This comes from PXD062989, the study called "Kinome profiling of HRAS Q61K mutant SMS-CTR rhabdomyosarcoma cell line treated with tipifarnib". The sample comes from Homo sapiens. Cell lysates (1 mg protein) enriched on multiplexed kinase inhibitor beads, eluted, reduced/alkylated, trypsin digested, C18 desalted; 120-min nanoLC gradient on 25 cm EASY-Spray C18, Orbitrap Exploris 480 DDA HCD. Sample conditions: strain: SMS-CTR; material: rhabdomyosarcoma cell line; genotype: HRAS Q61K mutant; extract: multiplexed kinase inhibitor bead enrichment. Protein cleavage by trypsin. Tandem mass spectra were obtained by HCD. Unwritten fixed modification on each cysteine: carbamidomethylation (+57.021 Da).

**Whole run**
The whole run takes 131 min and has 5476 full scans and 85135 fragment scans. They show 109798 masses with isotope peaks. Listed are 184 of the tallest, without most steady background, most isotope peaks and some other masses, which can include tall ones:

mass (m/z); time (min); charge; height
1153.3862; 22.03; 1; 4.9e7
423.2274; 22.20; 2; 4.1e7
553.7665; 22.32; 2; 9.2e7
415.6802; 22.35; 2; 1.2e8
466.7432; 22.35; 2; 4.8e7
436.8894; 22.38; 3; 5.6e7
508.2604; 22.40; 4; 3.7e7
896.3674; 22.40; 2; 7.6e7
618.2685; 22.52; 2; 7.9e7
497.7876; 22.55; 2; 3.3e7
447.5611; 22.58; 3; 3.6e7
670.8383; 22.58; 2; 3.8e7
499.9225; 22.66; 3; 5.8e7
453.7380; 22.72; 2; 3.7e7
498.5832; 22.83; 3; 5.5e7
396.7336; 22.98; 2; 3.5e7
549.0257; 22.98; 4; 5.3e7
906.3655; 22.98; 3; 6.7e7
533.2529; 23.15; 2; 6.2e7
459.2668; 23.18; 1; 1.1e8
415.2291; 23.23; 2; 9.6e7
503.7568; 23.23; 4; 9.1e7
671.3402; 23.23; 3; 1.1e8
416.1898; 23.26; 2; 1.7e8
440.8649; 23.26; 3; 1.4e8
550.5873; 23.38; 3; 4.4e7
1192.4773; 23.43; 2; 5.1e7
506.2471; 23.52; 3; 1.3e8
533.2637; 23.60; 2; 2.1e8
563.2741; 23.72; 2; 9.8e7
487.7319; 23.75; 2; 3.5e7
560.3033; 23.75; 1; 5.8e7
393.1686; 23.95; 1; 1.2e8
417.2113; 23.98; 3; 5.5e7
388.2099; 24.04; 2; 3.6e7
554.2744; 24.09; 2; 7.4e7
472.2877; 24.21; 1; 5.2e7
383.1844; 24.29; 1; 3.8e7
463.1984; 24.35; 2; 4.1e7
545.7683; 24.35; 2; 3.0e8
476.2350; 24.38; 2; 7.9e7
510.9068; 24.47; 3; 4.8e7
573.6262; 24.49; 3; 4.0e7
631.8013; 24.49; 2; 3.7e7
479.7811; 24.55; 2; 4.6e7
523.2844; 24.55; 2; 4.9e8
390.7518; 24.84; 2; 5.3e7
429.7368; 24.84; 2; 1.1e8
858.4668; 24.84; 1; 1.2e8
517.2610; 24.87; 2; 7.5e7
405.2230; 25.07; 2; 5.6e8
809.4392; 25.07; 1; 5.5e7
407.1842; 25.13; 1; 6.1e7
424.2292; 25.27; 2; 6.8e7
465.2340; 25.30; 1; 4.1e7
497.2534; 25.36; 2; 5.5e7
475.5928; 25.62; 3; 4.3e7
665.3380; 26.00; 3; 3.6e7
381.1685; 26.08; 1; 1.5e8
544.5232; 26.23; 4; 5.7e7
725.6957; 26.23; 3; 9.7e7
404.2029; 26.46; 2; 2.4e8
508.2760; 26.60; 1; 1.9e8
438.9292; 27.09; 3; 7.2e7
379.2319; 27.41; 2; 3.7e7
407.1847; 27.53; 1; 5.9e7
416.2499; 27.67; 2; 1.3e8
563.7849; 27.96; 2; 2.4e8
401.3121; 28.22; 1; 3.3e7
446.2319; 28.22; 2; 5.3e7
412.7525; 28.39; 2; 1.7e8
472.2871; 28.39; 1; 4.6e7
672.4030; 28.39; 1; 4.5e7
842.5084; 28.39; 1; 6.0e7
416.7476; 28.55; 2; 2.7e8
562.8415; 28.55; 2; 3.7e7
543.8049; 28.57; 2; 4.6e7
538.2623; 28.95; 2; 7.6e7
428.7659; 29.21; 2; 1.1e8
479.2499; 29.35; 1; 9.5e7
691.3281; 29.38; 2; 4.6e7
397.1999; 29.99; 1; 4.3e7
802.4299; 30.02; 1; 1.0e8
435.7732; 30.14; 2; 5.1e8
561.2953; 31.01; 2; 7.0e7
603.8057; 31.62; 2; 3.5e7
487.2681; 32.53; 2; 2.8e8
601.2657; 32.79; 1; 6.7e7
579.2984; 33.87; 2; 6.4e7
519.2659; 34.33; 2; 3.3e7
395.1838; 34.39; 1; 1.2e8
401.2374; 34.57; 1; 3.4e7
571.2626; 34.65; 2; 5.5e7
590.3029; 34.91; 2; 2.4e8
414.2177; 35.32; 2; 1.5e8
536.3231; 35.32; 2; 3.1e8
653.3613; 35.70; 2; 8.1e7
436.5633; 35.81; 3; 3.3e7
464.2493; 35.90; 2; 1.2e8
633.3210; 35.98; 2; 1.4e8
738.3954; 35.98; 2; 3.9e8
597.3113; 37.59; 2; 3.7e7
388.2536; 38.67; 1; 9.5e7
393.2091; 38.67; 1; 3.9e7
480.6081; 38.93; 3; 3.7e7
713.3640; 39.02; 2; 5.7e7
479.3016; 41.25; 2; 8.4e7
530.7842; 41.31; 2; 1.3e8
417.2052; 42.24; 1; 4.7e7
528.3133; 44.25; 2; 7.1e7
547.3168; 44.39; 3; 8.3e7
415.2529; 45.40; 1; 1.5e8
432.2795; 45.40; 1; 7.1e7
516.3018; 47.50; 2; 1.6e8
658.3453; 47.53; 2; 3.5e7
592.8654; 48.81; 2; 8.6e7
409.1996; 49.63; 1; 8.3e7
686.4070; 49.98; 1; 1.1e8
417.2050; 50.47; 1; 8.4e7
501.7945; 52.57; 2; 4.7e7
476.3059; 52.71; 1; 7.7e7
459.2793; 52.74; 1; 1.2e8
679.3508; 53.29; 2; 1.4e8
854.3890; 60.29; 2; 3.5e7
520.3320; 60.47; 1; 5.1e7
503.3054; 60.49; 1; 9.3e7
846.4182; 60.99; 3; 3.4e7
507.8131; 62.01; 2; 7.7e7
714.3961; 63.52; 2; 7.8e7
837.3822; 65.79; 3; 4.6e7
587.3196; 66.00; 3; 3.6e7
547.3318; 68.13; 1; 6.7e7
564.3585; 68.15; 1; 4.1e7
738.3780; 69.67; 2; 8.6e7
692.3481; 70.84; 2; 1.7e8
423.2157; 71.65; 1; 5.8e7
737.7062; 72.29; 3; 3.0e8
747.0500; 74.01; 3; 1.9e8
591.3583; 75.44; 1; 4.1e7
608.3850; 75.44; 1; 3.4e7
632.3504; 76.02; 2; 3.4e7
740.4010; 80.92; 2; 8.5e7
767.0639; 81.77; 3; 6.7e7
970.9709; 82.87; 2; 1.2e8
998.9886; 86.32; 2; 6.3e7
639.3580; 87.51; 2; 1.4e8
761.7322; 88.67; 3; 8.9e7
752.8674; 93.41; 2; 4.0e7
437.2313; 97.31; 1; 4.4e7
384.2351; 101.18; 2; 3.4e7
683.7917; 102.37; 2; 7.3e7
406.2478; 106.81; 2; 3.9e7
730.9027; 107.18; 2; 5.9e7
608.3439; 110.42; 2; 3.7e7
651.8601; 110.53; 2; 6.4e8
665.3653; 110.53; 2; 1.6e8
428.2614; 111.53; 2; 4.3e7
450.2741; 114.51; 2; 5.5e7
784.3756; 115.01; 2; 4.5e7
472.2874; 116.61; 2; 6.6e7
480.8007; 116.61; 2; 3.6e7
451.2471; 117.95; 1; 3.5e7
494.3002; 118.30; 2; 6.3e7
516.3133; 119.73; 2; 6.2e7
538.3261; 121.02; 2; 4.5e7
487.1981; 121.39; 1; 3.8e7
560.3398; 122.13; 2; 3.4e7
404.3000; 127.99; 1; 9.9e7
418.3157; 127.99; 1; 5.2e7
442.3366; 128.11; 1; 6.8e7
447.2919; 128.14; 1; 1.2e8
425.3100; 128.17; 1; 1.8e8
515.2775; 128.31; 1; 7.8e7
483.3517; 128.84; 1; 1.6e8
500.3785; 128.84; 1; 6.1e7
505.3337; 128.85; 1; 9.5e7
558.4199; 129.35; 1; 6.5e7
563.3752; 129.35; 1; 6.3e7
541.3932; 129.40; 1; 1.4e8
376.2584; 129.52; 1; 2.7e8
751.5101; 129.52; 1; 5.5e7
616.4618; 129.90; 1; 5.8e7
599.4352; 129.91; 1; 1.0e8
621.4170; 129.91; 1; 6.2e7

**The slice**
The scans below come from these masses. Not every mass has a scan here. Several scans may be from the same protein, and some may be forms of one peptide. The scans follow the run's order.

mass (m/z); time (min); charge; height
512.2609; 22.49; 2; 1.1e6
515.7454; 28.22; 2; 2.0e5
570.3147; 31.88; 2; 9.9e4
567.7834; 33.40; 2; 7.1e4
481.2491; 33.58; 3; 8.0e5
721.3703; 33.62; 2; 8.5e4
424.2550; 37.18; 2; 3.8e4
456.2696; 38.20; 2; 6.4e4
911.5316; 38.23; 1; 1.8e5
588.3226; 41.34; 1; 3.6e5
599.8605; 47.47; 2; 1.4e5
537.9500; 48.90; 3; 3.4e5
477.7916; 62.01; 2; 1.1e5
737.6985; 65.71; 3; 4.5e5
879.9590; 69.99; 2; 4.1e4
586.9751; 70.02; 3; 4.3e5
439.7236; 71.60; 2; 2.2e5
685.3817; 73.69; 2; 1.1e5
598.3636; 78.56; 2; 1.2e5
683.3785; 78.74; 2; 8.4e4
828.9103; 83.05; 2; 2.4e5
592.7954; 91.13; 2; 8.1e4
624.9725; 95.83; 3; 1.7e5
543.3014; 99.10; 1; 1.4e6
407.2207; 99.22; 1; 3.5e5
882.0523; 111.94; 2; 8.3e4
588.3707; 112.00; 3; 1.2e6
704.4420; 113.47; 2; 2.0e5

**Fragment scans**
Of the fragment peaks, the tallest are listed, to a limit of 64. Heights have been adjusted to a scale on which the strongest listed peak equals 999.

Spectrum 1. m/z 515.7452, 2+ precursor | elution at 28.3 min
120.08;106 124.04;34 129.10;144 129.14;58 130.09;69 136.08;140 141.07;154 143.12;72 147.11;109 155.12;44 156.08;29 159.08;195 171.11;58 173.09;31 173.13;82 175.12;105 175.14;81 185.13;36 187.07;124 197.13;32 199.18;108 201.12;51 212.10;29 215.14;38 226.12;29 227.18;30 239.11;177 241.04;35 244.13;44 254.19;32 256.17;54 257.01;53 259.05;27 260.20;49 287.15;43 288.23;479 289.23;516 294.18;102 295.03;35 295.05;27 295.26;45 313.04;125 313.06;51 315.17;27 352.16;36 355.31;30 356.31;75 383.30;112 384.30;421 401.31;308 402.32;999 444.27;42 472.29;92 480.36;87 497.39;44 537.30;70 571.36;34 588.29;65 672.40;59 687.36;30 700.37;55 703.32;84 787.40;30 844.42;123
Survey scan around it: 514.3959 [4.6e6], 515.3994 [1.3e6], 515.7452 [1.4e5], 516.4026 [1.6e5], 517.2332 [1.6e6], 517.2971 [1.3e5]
Fragment ions:
- immonium F, 120.08
- y1-H2O, 129.10
- y1-NH3, 130.09
- immonium Y, 136.08
- y1, 147.11
- a2, 159.08
- b2, 187.07
- y2, 294.18
- y5, 537.30
- y6, 700.37
- y7, 787.40
- y8, 844.42
Top candidate: GEGSYGSVFK 95%
Protein: Serine/threonine-protein kinase 3 (STK3, Q13188)

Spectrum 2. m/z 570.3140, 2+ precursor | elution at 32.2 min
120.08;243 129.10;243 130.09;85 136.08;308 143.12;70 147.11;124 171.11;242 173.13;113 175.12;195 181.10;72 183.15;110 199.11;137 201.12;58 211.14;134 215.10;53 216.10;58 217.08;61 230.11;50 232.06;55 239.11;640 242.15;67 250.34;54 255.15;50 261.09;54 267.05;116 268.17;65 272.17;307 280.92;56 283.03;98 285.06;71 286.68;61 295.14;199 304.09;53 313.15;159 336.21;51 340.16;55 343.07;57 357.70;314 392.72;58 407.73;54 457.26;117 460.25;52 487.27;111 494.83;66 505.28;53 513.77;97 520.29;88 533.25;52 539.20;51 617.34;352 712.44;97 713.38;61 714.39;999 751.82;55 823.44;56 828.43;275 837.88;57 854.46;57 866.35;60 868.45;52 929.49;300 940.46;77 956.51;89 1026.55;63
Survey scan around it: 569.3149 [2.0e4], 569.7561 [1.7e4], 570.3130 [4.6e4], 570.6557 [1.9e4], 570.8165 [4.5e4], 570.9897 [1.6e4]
Fragment ions:
- immonium F, 120.08
- y1, 175.12
- a2, 183.15
- b2, 211.14
- internal PTN-H2O, 295.14
- internal PTN, 313.15
- y6^2, 357.70
- b5-H2O, 505.28
- y9^2, 513.77
- y4, 520.29
- y5, 617.34
- y6, 714.39
- y7, 828.43
- y8, 929.49
Top candidate: IPTNPPPTFR 99%
Protein: Serine/threonine-protein kinase 3 (STK3, Q13188) (or a close relative)

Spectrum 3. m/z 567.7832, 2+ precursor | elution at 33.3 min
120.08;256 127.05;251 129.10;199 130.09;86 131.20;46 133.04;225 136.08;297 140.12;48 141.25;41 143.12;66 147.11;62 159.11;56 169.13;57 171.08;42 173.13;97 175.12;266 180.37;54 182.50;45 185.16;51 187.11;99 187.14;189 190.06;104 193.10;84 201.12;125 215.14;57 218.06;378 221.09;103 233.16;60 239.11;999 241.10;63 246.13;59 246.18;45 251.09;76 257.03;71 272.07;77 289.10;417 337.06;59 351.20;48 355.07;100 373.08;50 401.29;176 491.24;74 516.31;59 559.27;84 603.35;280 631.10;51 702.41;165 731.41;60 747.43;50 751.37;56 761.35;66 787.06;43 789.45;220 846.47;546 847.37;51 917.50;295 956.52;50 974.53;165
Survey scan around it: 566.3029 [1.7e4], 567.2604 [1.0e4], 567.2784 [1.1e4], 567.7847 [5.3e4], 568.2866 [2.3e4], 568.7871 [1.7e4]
Fragment ions:
- a1, 133.04
- internal SV-CO, 159.11
- y1, 175.12
- internal SV, 187.11
- a2, 190.06
- b2, 218.06
- b3, 289.10
- y3, 401.29
- y4, 516.31
- precursor-NH3^2, 559.27
- y5, 603.35
- y6, 702.41
- y7, 789.45
- y8, 846.47
- y9, 917.50
- y10-H2O, 956.52
- y10, 974.53
Top candidate: CGAGSVSDIIR 99%
Protein: Serine/threonine-protein kinase 3 (STK3, Q13188) (or a close relative)

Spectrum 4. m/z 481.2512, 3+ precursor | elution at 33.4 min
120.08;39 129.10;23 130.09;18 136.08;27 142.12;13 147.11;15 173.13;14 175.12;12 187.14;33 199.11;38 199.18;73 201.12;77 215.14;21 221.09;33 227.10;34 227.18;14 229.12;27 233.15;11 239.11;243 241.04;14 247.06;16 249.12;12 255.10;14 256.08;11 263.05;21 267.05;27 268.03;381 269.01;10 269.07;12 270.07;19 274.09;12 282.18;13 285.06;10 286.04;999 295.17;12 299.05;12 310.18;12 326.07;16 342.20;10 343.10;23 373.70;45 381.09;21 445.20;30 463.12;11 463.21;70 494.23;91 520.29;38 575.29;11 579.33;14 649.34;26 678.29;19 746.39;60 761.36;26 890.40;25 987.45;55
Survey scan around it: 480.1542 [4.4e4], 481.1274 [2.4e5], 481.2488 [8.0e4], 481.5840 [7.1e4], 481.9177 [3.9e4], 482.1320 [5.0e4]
Fragment ions:
- y1-H2O, 129.10
- y1-NH3, 130.09
- immonium Y, 136.08
- y1, 147.11
- a2, 199.18
- b2, 227.18
- y2, 310.18
- b3, 342.20
- y8^2, 494.23
- y4, 575.29
- y6, 761.36
- y7, 890.40
- y8, 987.45
Top candidate: ILDLPEGEHQYK 90%
Protein: 5'-AMP-activated protein kinase subunit beta-1 (PRKAB1, Q9Y478) (or a close relative)

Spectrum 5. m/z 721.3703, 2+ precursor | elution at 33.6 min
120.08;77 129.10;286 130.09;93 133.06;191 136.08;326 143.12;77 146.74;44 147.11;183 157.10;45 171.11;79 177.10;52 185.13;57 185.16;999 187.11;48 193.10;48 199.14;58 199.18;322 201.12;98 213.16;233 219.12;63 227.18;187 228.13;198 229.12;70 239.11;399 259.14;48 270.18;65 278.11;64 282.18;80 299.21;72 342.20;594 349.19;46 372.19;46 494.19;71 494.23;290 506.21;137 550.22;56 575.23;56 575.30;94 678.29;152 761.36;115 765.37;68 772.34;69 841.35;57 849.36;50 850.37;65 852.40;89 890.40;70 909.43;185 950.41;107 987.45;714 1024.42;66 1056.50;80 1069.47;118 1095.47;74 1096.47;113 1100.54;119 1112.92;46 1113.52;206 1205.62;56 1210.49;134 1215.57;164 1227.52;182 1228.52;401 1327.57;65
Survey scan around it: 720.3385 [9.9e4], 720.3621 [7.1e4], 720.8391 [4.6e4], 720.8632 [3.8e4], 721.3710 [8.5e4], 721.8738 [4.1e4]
Same neutral mass as scan 4, at another charge and at about the same time. Shared peaks include that scan's b2, b3, y1, y4, y6, y7, y8 and y8^2.
Fragment ions:
- y1-H2O, 129.10
- y1-NH3, 130.09
- immonium Y, 136.08
- y1, 147.11
- a2, 199.18
- b2, 227.18
- b3, 342.20
- y8^2, 494.23
- internal PEGEH, 550.22
- y4, 575.30
- internal PEGEHQ, 678.29
- y6, 761.36
- y7, 890.40
- y8, 987.45
- y9, 1100.54
- y10, 1215.57
Top candidate: ILDLPEGEHQYK 99%
Protein: 5'-AMP-activated protein kinase subunit beta-1 (PRKAB1, Q9Y478) (or a close relative)

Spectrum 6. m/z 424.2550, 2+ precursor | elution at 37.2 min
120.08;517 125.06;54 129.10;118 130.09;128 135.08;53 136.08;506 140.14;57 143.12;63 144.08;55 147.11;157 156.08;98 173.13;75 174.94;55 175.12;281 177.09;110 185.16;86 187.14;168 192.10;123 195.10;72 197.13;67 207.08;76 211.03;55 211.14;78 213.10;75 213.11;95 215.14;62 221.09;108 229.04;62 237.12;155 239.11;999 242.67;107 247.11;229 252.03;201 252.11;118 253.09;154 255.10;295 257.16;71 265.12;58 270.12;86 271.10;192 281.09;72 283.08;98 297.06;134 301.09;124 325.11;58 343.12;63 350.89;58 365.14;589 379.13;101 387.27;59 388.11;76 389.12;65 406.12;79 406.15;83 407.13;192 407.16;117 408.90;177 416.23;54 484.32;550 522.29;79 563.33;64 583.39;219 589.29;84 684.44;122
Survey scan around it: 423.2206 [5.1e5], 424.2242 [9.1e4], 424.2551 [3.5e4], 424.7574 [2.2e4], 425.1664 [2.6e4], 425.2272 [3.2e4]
Fragment ions:
- immonium Y, 136.08
- y1, 175.12
- a2, 237.12
- y4^2, 242.67
- b2-H2O, 247.11
- y2-NH3, 257.16
- b2, 265.12
- y3, 387.27
- y4, 484.32
- y5, 583.39
- y6, 684.44
Top candidate: YTVPLVR 98%
Protein: Protein NipSnap homolog 1 (NIPSNAP1, Q9BPW8)

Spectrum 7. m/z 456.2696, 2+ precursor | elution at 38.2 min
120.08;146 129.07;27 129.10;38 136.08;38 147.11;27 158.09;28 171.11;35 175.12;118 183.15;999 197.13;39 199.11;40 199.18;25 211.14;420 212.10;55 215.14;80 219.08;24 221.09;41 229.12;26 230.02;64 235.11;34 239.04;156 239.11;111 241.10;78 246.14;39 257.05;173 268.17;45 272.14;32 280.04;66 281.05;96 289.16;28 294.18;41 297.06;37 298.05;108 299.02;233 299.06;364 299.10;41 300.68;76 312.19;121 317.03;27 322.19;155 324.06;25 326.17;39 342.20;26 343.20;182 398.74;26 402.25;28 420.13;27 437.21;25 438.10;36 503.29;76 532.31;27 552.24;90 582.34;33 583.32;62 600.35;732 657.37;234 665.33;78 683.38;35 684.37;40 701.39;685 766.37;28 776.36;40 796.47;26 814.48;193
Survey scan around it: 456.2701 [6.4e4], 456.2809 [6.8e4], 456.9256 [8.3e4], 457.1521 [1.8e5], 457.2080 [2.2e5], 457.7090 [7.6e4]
Fragment ions:
- y1-NH3, 158.09
- internal TP-CO, 171.11
- y1, 175.12
- a2, 183.15
- internal IT-H2O, 197.13
- internal TP, 199.11
- b2, 211.14
- internal IT, 215.14
- y2-NH3, 272.14
- y2, 289.16
- b3-H2O, 294.18
- y5^2, 300.68
- b3, 312.19
- y6-H2O^2, 342.20
- y7-H2O^2, 398.74
- y3, 402.25
- y4, 503.29
- y5-H2O, 582.34
- y5-NH3, 583.32
- y5, 600.35
- y6-H2O, 683.38
- y6-NH3, 684.37
- y6, 701.39
- y7-H2O, 796.47
- y7, 814.48
Top candidate: PITPTLNR 99%
Protein: Alpha-S2-casein (CSN1S2, P02663, Bos taurus), a common contaminant

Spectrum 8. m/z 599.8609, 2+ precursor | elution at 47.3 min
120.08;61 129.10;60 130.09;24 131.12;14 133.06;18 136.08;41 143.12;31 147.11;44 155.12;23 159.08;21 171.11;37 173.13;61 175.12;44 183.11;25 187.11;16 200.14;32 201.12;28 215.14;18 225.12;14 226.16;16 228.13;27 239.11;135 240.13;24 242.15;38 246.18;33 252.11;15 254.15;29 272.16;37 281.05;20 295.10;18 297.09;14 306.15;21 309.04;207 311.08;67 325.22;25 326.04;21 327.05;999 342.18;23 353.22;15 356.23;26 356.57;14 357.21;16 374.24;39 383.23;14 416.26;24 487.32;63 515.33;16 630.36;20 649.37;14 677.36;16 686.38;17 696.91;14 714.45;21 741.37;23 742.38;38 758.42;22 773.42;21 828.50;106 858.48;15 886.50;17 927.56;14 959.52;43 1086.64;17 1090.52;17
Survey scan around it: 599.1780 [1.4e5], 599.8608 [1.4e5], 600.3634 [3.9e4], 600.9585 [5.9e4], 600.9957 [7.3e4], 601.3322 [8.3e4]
Fragment ions:
- y1-H2O, 129.10
- y1-NH3, 130.09
- a2, 143.12
- y1, 147.11
- b2, 171.11
- y2, 246.18
- b3-H2O, 254.15
- b3, 272.16
- b4-H2O, 353.22
- y3-H2O, 356.23
- y3-NH3, 357.21
- y3, 374.24
- y4, 487.32
- y6, 714.45
- y7, 828.50
- y8, 927.56
Top candidate: LGTVNNIIQVK 99%
Protein: 5'-AMP-activated protein kinase subunit beta-1 (PRKAB1, Q9Y478)

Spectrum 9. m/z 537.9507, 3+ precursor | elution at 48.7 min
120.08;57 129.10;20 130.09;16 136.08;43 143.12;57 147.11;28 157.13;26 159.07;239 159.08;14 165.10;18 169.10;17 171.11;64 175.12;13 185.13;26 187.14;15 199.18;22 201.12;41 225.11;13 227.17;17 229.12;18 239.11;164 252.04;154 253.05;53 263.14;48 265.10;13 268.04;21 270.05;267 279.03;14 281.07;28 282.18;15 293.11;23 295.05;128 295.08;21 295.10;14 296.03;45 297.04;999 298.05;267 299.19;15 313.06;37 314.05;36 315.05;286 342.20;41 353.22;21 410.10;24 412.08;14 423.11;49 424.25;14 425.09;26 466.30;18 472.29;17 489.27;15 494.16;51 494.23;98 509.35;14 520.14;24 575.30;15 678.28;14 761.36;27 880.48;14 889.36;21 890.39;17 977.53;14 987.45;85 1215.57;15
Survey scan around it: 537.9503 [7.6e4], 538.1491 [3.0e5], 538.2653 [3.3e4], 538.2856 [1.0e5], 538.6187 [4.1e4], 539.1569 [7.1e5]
Against scan 4, this peptide measures about 170.10 Da heavier. Recurring here: that scan's y1, y4, y6, y8 and y8^2.
Fragment ions:
- y1-H2O, 129.10
- y1-NH3, 130.09
- immonium Y, 136.08
- a2, 143.12
- y1, 147.11
- b2, 171.11
- y8^2, 494.23
- y4, 575.30
- y6, 761.36
- y8, 987.45
- y10, 1215.57
Top candidate: VAILDLPEGEHQYK 90%
Protein: 5'-AMP-activated protein kinase subunit beta-1 (PRKAB1, Q9Y478) (or a close relative)

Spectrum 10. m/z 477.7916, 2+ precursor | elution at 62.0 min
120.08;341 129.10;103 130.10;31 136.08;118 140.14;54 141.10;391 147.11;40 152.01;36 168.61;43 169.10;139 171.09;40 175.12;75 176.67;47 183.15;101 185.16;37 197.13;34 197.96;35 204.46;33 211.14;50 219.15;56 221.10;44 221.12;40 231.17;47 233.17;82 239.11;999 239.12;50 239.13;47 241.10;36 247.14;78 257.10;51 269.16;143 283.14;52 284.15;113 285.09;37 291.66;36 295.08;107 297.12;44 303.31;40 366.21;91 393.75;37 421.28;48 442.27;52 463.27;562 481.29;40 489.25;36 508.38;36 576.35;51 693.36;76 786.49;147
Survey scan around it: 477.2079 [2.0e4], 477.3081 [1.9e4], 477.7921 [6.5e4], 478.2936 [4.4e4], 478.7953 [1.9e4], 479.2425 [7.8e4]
Fragment ions:
- a2, 141.10
- b2, 169.10
- y2, 269.16
- y3, 366.21
- y7^2, 393.75
- internal PPIL, 421.28
- y8^2, 442.27
- y4, 463.27
- y5, 576.35
- y7, 786.49
Top candidate: APPILPPHL 99%
Protein: 5'-AMP-activated protein kinase subunit beta-1 (PRKAB1, Q9Y478)

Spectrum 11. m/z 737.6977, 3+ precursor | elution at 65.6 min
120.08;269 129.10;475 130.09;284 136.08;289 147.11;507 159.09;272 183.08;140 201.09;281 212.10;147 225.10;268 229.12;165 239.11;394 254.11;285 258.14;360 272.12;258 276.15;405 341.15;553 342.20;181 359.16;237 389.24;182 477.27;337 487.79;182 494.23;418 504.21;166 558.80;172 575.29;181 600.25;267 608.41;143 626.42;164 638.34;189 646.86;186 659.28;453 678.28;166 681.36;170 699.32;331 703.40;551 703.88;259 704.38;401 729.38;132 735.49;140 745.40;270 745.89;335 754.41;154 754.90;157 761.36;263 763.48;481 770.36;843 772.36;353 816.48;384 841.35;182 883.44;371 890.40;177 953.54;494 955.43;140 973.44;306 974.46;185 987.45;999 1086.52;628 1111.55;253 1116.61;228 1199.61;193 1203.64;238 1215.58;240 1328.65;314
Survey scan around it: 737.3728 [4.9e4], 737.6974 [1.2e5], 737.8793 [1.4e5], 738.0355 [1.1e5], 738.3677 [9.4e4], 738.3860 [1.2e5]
Relative to scan 9, the neutral mass is about 599.24 Da heavier. Shared peaks include scan 9's y1, y4, y6, y8 and y8^2. Moved by the same mass: that scan's b2 to 770.36 (b7 here).
Fragment ions:
- immonium F, 120.08
- y1-H2O, 129.10
- y1-NH3, 130.09
- immonium Y, 136.08
- y1, 147.11
- b2, 225.10
- internal ILD, 342.20
- y8^2, 494.23
- y4, 575.29
- b5, 600.25
- internal PEGEHQ, 678.28
- b6, 699.32
- y6, 761.36
- b7, 770.36
- b8, 883.44
- y7, 890.40
- y8, 987.45
- b10, 1111.55
- y11, 1328.65
Top candidate: SHNNFVAILDLPEGEHQYK 99%
Protein: 5'-AMP-activated protein kinase subunit beta-1 (PRKAB1, Q9Y478)

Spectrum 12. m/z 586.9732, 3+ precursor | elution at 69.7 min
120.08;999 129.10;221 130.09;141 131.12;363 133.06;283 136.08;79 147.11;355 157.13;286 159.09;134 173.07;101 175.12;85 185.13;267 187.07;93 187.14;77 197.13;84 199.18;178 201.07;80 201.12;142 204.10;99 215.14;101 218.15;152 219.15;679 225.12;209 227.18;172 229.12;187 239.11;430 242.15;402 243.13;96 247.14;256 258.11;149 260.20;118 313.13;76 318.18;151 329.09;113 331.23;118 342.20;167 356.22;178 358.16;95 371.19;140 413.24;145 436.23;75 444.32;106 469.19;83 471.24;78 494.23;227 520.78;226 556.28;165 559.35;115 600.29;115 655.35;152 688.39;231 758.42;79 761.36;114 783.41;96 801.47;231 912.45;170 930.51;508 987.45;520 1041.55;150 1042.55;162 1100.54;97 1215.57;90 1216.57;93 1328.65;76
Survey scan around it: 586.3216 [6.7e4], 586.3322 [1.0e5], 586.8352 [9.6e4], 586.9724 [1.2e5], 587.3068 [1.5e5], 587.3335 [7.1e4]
Compared with scan 9, the neutral mass is about 147.07 Da heavier. Shared peaks include that scan's y1, y6, y8, y8^2 and y10. Moved by the same mass: scan 9's b2 to 318.18 (b3 here).
Fragment ions:
- immonium F, 120.08
- y1-H2O, 129.10
- y1-NH3, 130.09
- immonium Y, 136.08
- y1, 147.11
- a2, 219.15
- b2, 247.14
- b3, 318.18
- internal ILD, 342.20
- internal AILD, 413.24
- y8^2, 494.23
- y6, 761.36
- y8, 987.45
- y9, 1100.54
- y10, 1215.57
- y10 13C, 1216.57
- y11, 1328.65
Top candidate: FVAILDLPEGEHQYK 99%
Protein: 5'-AMP-activated protein kinase subunit beta-1 (PRKAB1, Q9Y478) (or a close relative)

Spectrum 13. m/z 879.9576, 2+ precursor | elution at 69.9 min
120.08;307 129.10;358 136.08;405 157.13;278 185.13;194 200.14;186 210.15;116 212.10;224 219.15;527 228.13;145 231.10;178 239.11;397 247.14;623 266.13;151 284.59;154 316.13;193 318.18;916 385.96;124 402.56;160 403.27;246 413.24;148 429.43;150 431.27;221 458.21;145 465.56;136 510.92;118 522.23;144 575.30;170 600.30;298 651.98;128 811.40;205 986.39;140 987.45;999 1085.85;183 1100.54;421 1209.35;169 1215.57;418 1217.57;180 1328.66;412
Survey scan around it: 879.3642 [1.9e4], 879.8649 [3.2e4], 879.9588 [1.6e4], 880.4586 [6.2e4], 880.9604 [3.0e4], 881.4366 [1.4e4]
The same neutral mass as scan 12, at another charge and at about the same time. The peaks in common include that scan's b2, b3, y8, y9, y10 and y11.
Fragment ions:
- immonium F, 120.08
- y1-H2O, 129.10
- immonium Y, 136.08
- internal AI-CO, 157.13
- internal AI, 185.13
- a2, 219.15
- b2, 247.14
- internal HQ, 266.13
- b3, 318.18
- a4, 403.27
- internal AILD, 413.24
- b4, 431.27
- y4, 575.30
- y8, 987.45
- y9, 1100.54
- y10, 1215.57
- y11, 1328.66
Top candidate: FVAILDLPEGEHQYK 99%
Protein: 5'-AMP-activated protein kinase subunit beta-1 (PRKAB1, Q9Y478) (or a close relative)

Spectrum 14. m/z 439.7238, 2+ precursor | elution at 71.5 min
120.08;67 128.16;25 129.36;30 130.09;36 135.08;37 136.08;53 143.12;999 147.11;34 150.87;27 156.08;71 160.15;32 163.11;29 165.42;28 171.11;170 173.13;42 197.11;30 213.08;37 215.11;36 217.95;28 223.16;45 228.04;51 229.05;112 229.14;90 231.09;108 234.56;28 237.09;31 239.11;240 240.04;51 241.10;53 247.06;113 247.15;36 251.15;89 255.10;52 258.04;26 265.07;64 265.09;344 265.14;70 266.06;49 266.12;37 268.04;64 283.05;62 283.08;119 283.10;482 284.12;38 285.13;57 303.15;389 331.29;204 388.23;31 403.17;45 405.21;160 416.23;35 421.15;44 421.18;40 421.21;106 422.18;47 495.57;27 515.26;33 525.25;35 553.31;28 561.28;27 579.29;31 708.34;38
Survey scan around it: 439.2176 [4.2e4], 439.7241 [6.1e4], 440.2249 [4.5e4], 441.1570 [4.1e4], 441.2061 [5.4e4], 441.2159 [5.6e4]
Fragment ions:
- immonium F, 120.08
- immonium Y, 136.08
- a2, 143.12
- b2, 171.11
- y2-H2O, 285.13
- y2, 303.15
- y3, 416.23
- y4, 579.29
- y5, 708.34
Top candidate: GLEYLHF 50%
Protein: Serine/threonine-protein kinase 3 (STK3, Q13188) (or a close relative), if the peptide is right

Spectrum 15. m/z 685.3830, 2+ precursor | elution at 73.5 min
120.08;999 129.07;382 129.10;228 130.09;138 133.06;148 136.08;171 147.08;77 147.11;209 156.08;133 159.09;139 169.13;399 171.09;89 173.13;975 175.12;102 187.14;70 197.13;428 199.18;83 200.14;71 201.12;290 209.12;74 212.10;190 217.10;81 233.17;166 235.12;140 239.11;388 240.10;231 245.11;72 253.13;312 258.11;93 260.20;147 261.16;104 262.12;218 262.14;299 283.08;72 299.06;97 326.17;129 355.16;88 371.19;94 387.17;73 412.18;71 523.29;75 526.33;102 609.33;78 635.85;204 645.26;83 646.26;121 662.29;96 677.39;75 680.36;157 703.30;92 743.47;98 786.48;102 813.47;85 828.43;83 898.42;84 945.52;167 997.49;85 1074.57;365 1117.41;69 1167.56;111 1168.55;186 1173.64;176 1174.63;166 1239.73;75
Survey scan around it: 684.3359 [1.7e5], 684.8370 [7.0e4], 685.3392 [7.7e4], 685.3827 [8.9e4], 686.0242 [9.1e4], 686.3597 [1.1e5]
Fragment ions:
- y1-H2O, 129.10
- y1-NH3, 130.09
- y1, 147.11
- a2, 169.13
- b2, 197.13
- y2, 260.20
- internal PVE, 326.17
- internal LQE, 371.19
- y11^2, 635.85
- y6, 743.47
- y8, 945.52
- b9, 997.49
- y9, 1074.57
- y10, 1173.64
Top candidate: VPVESDLQEIIK 99%
Protein: Serine/threonine-protein kinase 3 (STK3, Q13188) (or a close relative)

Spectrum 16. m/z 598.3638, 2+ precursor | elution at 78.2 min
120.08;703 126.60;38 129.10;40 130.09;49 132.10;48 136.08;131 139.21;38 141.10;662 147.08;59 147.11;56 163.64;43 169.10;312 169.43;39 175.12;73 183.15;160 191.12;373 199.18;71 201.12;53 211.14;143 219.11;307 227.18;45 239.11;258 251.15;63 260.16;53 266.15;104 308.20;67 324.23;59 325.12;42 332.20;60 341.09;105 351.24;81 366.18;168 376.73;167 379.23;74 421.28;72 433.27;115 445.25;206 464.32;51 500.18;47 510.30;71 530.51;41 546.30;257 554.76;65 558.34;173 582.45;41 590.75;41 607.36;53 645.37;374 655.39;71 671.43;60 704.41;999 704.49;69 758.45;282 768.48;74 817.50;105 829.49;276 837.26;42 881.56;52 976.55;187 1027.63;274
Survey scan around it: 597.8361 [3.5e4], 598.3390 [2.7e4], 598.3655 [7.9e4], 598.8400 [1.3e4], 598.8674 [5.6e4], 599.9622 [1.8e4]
Relative to scan 10, the neutral mass is about 241.14 Da heavier. Recurring here: scan 10's b2. Moved by the same mass: that scan's y2 to 510.30 (y4 here), y3 to 607.36 (y5 here), y4 to 704.41 (y6 here), y5 to 817.50 (y7 here), y7 to 1027.63 (y9 here).
Fragment ions:
- a2, 141.10
- y1, 147.08
- b2, 169.10
- y2, 260.16
- b3, 266.15
- internal PPI, 308.20
- internal PIL, 324.23
- a4, 351.24
- b4, 379.23
- internal PPIL, 421.28
- internal LPPH, 445.25
- y4, 510.30
- internal PPHLL, 558.34
- y5, 607.36
- internal PILPPH, 655.39
- y6, 704.41
- y7, 817.50
- y9, 1027.63
Top candidate: APPILPPHLLQ 99%
Protein: 5'-AMP-activated protein kinase subunit beta-1 (PRKAB1, Q9Y478)

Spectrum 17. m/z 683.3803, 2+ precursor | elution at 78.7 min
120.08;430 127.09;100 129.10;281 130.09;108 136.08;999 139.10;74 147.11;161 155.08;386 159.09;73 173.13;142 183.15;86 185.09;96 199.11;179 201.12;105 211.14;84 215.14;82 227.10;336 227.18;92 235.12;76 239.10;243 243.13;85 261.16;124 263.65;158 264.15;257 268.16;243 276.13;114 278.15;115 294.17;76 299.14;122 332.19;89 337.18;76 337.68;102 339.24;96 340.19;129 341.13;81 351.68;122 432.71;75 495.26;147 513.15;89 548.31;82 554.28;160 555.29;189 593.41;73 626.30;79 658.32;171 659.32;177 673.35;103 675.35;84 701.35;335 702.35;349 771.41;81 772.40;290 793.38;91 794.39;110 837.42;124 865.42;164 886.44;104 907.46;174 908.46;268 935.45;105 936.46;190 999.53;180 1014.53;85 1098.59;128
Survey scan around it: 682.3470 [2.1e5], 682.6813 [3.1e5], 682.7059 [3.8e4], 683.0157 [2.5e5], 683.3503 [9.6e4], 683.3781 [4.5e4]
Fragment ions:
- a2, 127.09
- y1-H2O, 129.10
- y1-NH3, 130.09
- y1, 147.11
- b2, 155.08
- immonium W, 159.09
- b3, 268.16
- y5-NH3, 658.32
- y5, 675.35
- y6, 772.40
- y7, 886.44
- y8, 999.53
- y9, 1098.59
Top candidate: GPIVLNPWDQVK 99%
Protein: Alpha-S2-casein (CSN1S2, P02663, Bos taurus), a common contaminant

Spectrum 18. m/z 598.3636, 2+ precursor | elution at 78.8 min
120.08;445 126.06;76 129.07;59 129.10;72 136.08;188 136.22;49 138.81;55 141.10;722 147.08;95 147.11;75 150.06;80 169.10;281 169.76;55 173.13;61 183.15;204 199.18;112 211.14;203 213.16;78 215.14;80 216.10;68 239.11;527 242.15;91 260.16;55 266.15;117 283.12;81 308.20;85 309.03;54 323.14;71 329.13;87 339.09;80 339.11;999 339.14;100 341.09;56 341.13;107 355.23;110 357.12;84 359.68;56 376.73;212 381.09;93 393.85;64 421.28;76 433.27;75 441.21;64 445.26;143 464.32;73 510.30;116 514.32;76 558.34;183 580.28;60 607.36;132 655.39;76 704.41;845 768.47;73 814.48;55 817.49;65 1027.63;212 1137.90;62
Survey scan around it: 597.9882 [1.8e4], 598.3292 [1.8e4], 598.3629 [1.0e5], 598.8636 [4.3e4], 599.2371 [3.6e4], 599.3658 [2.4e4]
The same precursor as scan 16. Recurring here: that scan's b3, y1, y2, y4, y5, y6, y7 and y9.
Fragment ions:
- y1-H2O, 129.07
- a2, 141.10
- y1, 147.08
- b2, 169.10
- y2-H2O, 242.15
- y2, 260.16
- b3, 266.15
- internal PPI, 308.20
- y3-H2O, 355.23
- internal PPIL, 421.28
- internal LPPH, 445.26
- y4, 510.30
- y9^2, 514.32
- internal PPHLL, 558.34
- y5, 607.36
- internal PILPPH, 655.39
- y6, 704.41
- y7, 817.49
- y9, 1027.63
Top candidate: APPILPPHLLQ 99%
Protein: 5'-AMP-activated protein kinase subunit beta-1 (PRKAB1, Q9Y478)

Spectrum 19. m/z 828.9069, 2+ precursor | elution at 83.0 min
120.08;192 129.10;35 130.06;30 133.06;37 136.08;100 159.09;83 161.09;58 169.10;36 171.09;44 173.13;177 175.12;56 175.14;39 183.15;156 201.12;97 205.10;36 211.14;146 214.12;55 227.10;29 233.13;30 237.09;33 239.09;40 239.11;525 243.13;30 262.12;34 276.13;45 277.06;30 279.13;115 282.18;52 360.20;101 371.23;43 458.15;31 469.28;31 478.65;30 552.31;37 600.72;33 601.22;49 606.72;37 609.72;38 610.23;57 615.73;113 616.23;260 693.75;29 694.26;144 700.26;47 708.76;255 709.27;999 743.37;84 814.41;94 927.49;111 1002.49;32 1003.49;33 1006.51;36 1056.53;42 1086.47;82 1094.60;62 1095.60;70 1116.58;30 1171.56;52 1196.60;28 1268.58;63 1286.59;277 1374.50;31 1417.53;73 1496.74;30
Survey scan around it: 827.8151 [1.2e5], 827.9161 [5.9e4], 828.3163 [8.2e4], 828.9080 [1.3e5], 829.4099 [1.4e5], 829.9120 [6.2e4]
Fragment ions:
- immonium Y, 136.08
- y2, 161.09
- a2, 173.13
- b2, 201.12
- internal PLA, 282.18
- y4, 371.23
- b6, 743.37
- b7, 814.41
- b8, 927.49
- b9, 1056.53
- b10, 1171.56
- b11-H2O, 1268.58
- b11, 1286.59
Top candidate: TVLEHYALEDDPLAA 99%
Protein: Mitochondrial import inner membrane translocase subunit TIM50 (TIMM50, Q3ZCQ8)

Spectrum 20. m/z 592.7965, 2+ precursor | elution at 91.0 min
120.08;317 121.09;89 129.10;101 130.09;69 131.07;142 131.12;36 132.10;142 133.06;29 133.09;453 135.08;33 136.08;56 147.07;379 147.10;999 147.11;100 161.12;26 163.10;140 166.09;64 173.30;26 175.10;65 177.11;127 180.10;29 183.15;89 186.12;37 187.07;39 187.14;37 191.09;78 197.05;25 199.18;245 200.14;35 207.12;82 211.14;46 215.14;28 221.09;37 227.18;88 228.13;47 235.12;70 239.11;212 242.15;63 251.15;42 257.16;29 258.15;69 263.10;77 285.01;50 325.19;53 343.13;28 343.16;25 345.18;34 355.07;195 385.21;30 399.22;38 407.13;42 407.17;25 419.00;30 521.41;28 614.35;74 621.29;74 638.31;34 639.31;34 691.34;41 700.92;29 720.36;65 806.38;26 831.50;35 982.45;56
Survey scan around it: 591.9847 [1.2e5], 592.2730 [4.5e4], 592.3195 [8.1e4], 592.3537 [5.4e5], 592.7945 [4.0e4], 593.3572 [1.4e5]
Fragment ions:
- immonium F, 120.08
- immonium F 13C, 121.09
- y1, 132.10
- b3, 345.18
- b5, 621.29
- b6, 720.36
- b8, 982.45
Top candidate: KTDFEVFDAL 75%
Protein: 5'-AMP-activated protein kinase subunit beta-1 (PRKAB1, Q9Y478), if the peptide is right

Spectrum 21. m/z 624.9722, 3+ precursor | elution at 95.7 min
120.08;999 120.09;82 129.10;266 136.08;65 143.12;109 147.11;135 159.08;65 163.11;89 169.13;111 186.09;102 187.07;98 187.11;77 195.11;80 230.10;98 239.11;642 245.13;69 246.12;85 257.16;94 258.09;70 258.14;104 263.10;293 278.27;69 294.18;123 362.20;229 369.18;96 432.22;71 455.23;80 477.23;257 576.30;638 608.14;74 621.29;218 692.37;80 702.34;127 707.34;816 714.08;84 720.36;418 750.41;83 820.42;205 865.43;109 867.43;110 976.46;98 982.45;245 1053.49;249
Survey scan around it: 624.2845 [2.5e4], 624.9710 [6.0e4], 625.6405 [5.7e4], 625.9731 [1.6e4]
Fragment ions:
- immonium F, 120.08
- y1-H2O, 129.10
- y1, 147.11
- internal DA-CO, 159.08
- internal DA, 187.07
- internal LM, 245.13
- y2-H2O, 257.16
- y2-NH3, 258.14
- internal DF, 263.10
- y3, 362.20
- y4, 477.23
- y5, 576.30
- b5, 621.29
- a6, 692.37
- b6-H2O, 702.34
- y6, 707.34
- b6, 720.36
- y7, 820.42
- b7, 867.43
- b8, 982.45
- b9, 1053.49
Top candidate: KTDFEVFDALMVDSQK 99%
Protein: 5'-AMP-activated protein kinase subunit beta-1 (PRKAB1, Q9Y478)

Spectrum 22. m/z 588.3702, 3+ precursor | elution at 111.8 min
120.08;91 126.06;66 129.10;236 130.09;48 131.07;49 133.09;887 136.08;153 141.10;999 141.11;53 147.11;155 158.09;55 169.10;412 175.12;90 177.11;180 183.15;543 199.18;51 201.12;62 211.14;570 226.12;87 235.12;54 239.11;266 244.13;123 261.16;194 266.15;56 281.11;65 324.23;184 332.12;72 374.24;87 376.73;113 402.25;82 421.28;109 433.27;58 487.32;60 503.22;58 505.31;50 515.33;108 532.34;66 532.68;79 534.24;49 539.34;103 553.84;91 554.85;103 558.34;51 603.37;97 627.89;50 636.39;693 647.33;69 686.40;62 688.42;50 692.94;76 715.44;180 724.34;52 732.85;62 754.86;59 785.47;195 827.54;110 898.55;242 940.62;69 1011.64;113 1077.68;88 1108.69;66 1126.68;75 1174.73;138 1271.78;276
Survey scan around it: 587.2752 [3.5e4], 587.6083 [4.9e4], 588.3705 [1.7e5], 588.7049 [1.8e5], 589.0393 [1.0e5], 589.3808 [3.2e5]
Against scan 16, this peptide measures about 567.38 Da heavier. Recurring here: that scan's b2 and b3. Moved by the same mass: scan 16's y2 to 827.54 (y7 here), y4 to 1077.68 (y9 here), y5 to 1174.73 (y10 here), y6 to 1271.78 (y11 here).
Fragment ions:
- y1-H2O, 129.10
- y1-NH3, 130.09
- a2, 141.10
- y1, 147.11
- b2, 169.10
- y2-NH3, 244.13
- y2, 261.16
- b3, 266.15
- internal PIL, 324.23
- y3, 374.24
- internal PPIL, 421.28
- y4, 487.32
- y14^3, 532.34
- y14^3 13C, 532.68
- y9^2, 539.34
- internal PPHLL, 558.34
- y11-NH3^2, 627.89
- y11^2, 636.39
- internal PPHLLQ, 686.40
- internal PHLLQV, 688.42
- y12^2, 692.94
- y7, 827.54
- y8, 940.62
- y9, 1077.68
- y10, 1174.73
- y11, 1271.78
Top candidate: APPILPPHLLQVILNK 99%
Protein: 5'-AMP-activated protein kinase subunit beta-1 (PRKAB1, Q9Y478)

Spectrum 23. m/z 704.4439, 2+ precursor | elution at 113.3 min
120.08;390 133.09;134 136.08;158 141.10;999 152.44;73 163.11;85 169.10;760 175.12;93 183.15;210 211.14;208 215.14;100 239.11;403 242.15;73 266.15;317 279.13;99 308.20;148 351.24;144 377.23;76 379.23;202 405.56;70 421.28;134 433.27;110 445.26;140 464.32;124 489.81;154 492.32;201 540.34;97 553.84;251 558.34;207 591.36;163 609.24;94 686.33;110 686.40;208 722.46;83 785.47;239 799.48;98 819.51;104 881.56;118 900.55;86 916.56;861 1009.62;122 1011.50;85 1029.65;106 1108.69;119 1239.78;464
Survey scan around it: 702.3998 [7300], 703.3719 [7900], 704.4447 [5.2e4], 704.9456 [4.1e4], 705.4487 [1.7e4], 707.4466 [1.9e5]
Compared with scan 16, this peptide measures about 212.16 Da heavier. The peaks in common include that scan's b2, b3 and b4. Shifted by that mass: that scan's y4 to 722.46 (y6 here), y5 to 819.51 (y7 here), y6 to 916.56 (y8 here), y7 to 1029.65 (y9 here), y9 to 1239.78 (y11 here).
Fragment ions:
- a2, 141.10
- b2, 169.10
- internal PI-CO, 183.15
- internal PI, 211.14
- internal LQ, 242.15
- b3, 266.15
- internal PPI, 308.20
- a4, 351.24
- b4, 379.23
- internal PPIL, 421.28
- internal LPPH, 445.26
- a5, 464.32
- b5, 492.32
- internal PPHLL, 558.34
- internal PPHLLQ, 686.40
- y6, 722.46
- y7, 819.51
- y8, 916.56
- y9, 1029.65
- y11, 1239.78
Top candidate: APPILPPHLLQVI 90%
Protein: 5'-AMP-activated protein kinase subunit beta-1 (PRKAB1, Q9Y478)

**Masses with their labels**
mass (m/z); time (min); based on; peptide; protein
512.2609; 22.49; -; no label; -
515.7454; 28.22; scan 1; GEGSYGSVFK; STK3
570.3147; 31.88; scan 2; IPTNPPPTFR; STK3 (or a close relative)
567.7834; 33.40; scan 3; CGAGSVSDIIR; STK3 (or a close relative)
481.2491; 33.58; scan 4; ILDLPEGEHQYK; PRKAB1 (or a close relative)
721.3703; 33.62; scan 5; ILDLPEGEHQYK; PRKAB1 (or a close relative)
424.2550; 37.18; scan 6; YTVPLVR; NIPSNAP1
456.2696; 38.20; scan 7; PITPTLNR; CSN1S2 of Bos taurus, a contaminant
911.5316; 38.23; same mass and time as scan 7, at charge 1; PITPTLNR; CSN1S2 of Bos taurus, a contaminant
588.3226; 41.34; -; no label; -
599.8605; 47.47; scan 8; LGTVNNIIQVK; PRKAB1
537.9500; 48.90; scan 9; VAILDLPEGEHQYK; PRKAB1 (or a close relative)
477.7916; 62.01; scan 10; APPILPPHL; PRKAB1
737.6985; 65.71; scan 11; SHNNFVAILDLPEGEHQYK; PRKAB1
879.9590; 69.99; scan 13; FVAILDLPEGEHQYK; PRKAB1 (or a close relative)
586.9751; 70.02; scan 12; FVAILDLPEGEHQYK; PRKAB1 (or a close relative)
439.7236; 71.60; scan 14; GLEYLHF (uncertain); STK3 (or a close relative), if the peptide is right
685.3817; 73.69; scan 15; VPVESDLQEIIK; STK3 (or a close relative)
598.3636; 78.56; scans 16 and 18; APPILPPHLLQ; PRKAB1
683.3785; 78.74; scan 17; GPIVLNPWDQVK; CSN1S2 of Bos taurus, a contaminant
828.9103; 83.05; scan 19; TVLEHYALEDDPLAA; TIMM50
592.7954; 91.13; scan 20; KTDFEVFDAL (uncertain); PRKAB1, if the peptide is right
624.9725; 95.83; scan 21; KTDFEVFDALMVDSQK; PRKAB1
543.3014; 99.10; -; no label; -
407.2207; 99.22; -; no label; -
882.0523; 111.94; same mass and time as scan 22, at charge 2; APPILPPHLLQVILNK; PRKAB1
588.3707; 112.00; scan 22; APPILPPHLLQVILNK; PRKAB1
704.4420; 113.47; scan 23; APPILPPHLLQVI; PRKAB1

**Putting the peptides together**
- Scans 1, 2, 3 and 15: 4 peptides of Serine/threonine-protein kinase 3 (STK3, Q13188). These scans cover residues 34-43, 58-69, 102-112 and 233-242 of its 491 residues. 3 of the peptides could also come from a close relative. Scan 14 may belong here too.
- Scans 4, 5, 8, 9, 10, 11, 12, 13, 16, 18, 21, 22 and 23: 10 peptides of 5'-AMP-activated protein kinase subunit beta-1 (PRKAB1, Q9Y478). These scans cover residues 108-126, 146-172 and 202-217 of its 270 residues. 3 of the peptides could also come from a close relative. Scan 20 may belong here too.
- Scans 7 and 17: 2 peptides of Alpha-S2-casein (CSN1S2, P02663, Bos taurus), a common contaminant. These scans cover residues 117-128 and 133-140 of its 222 residues.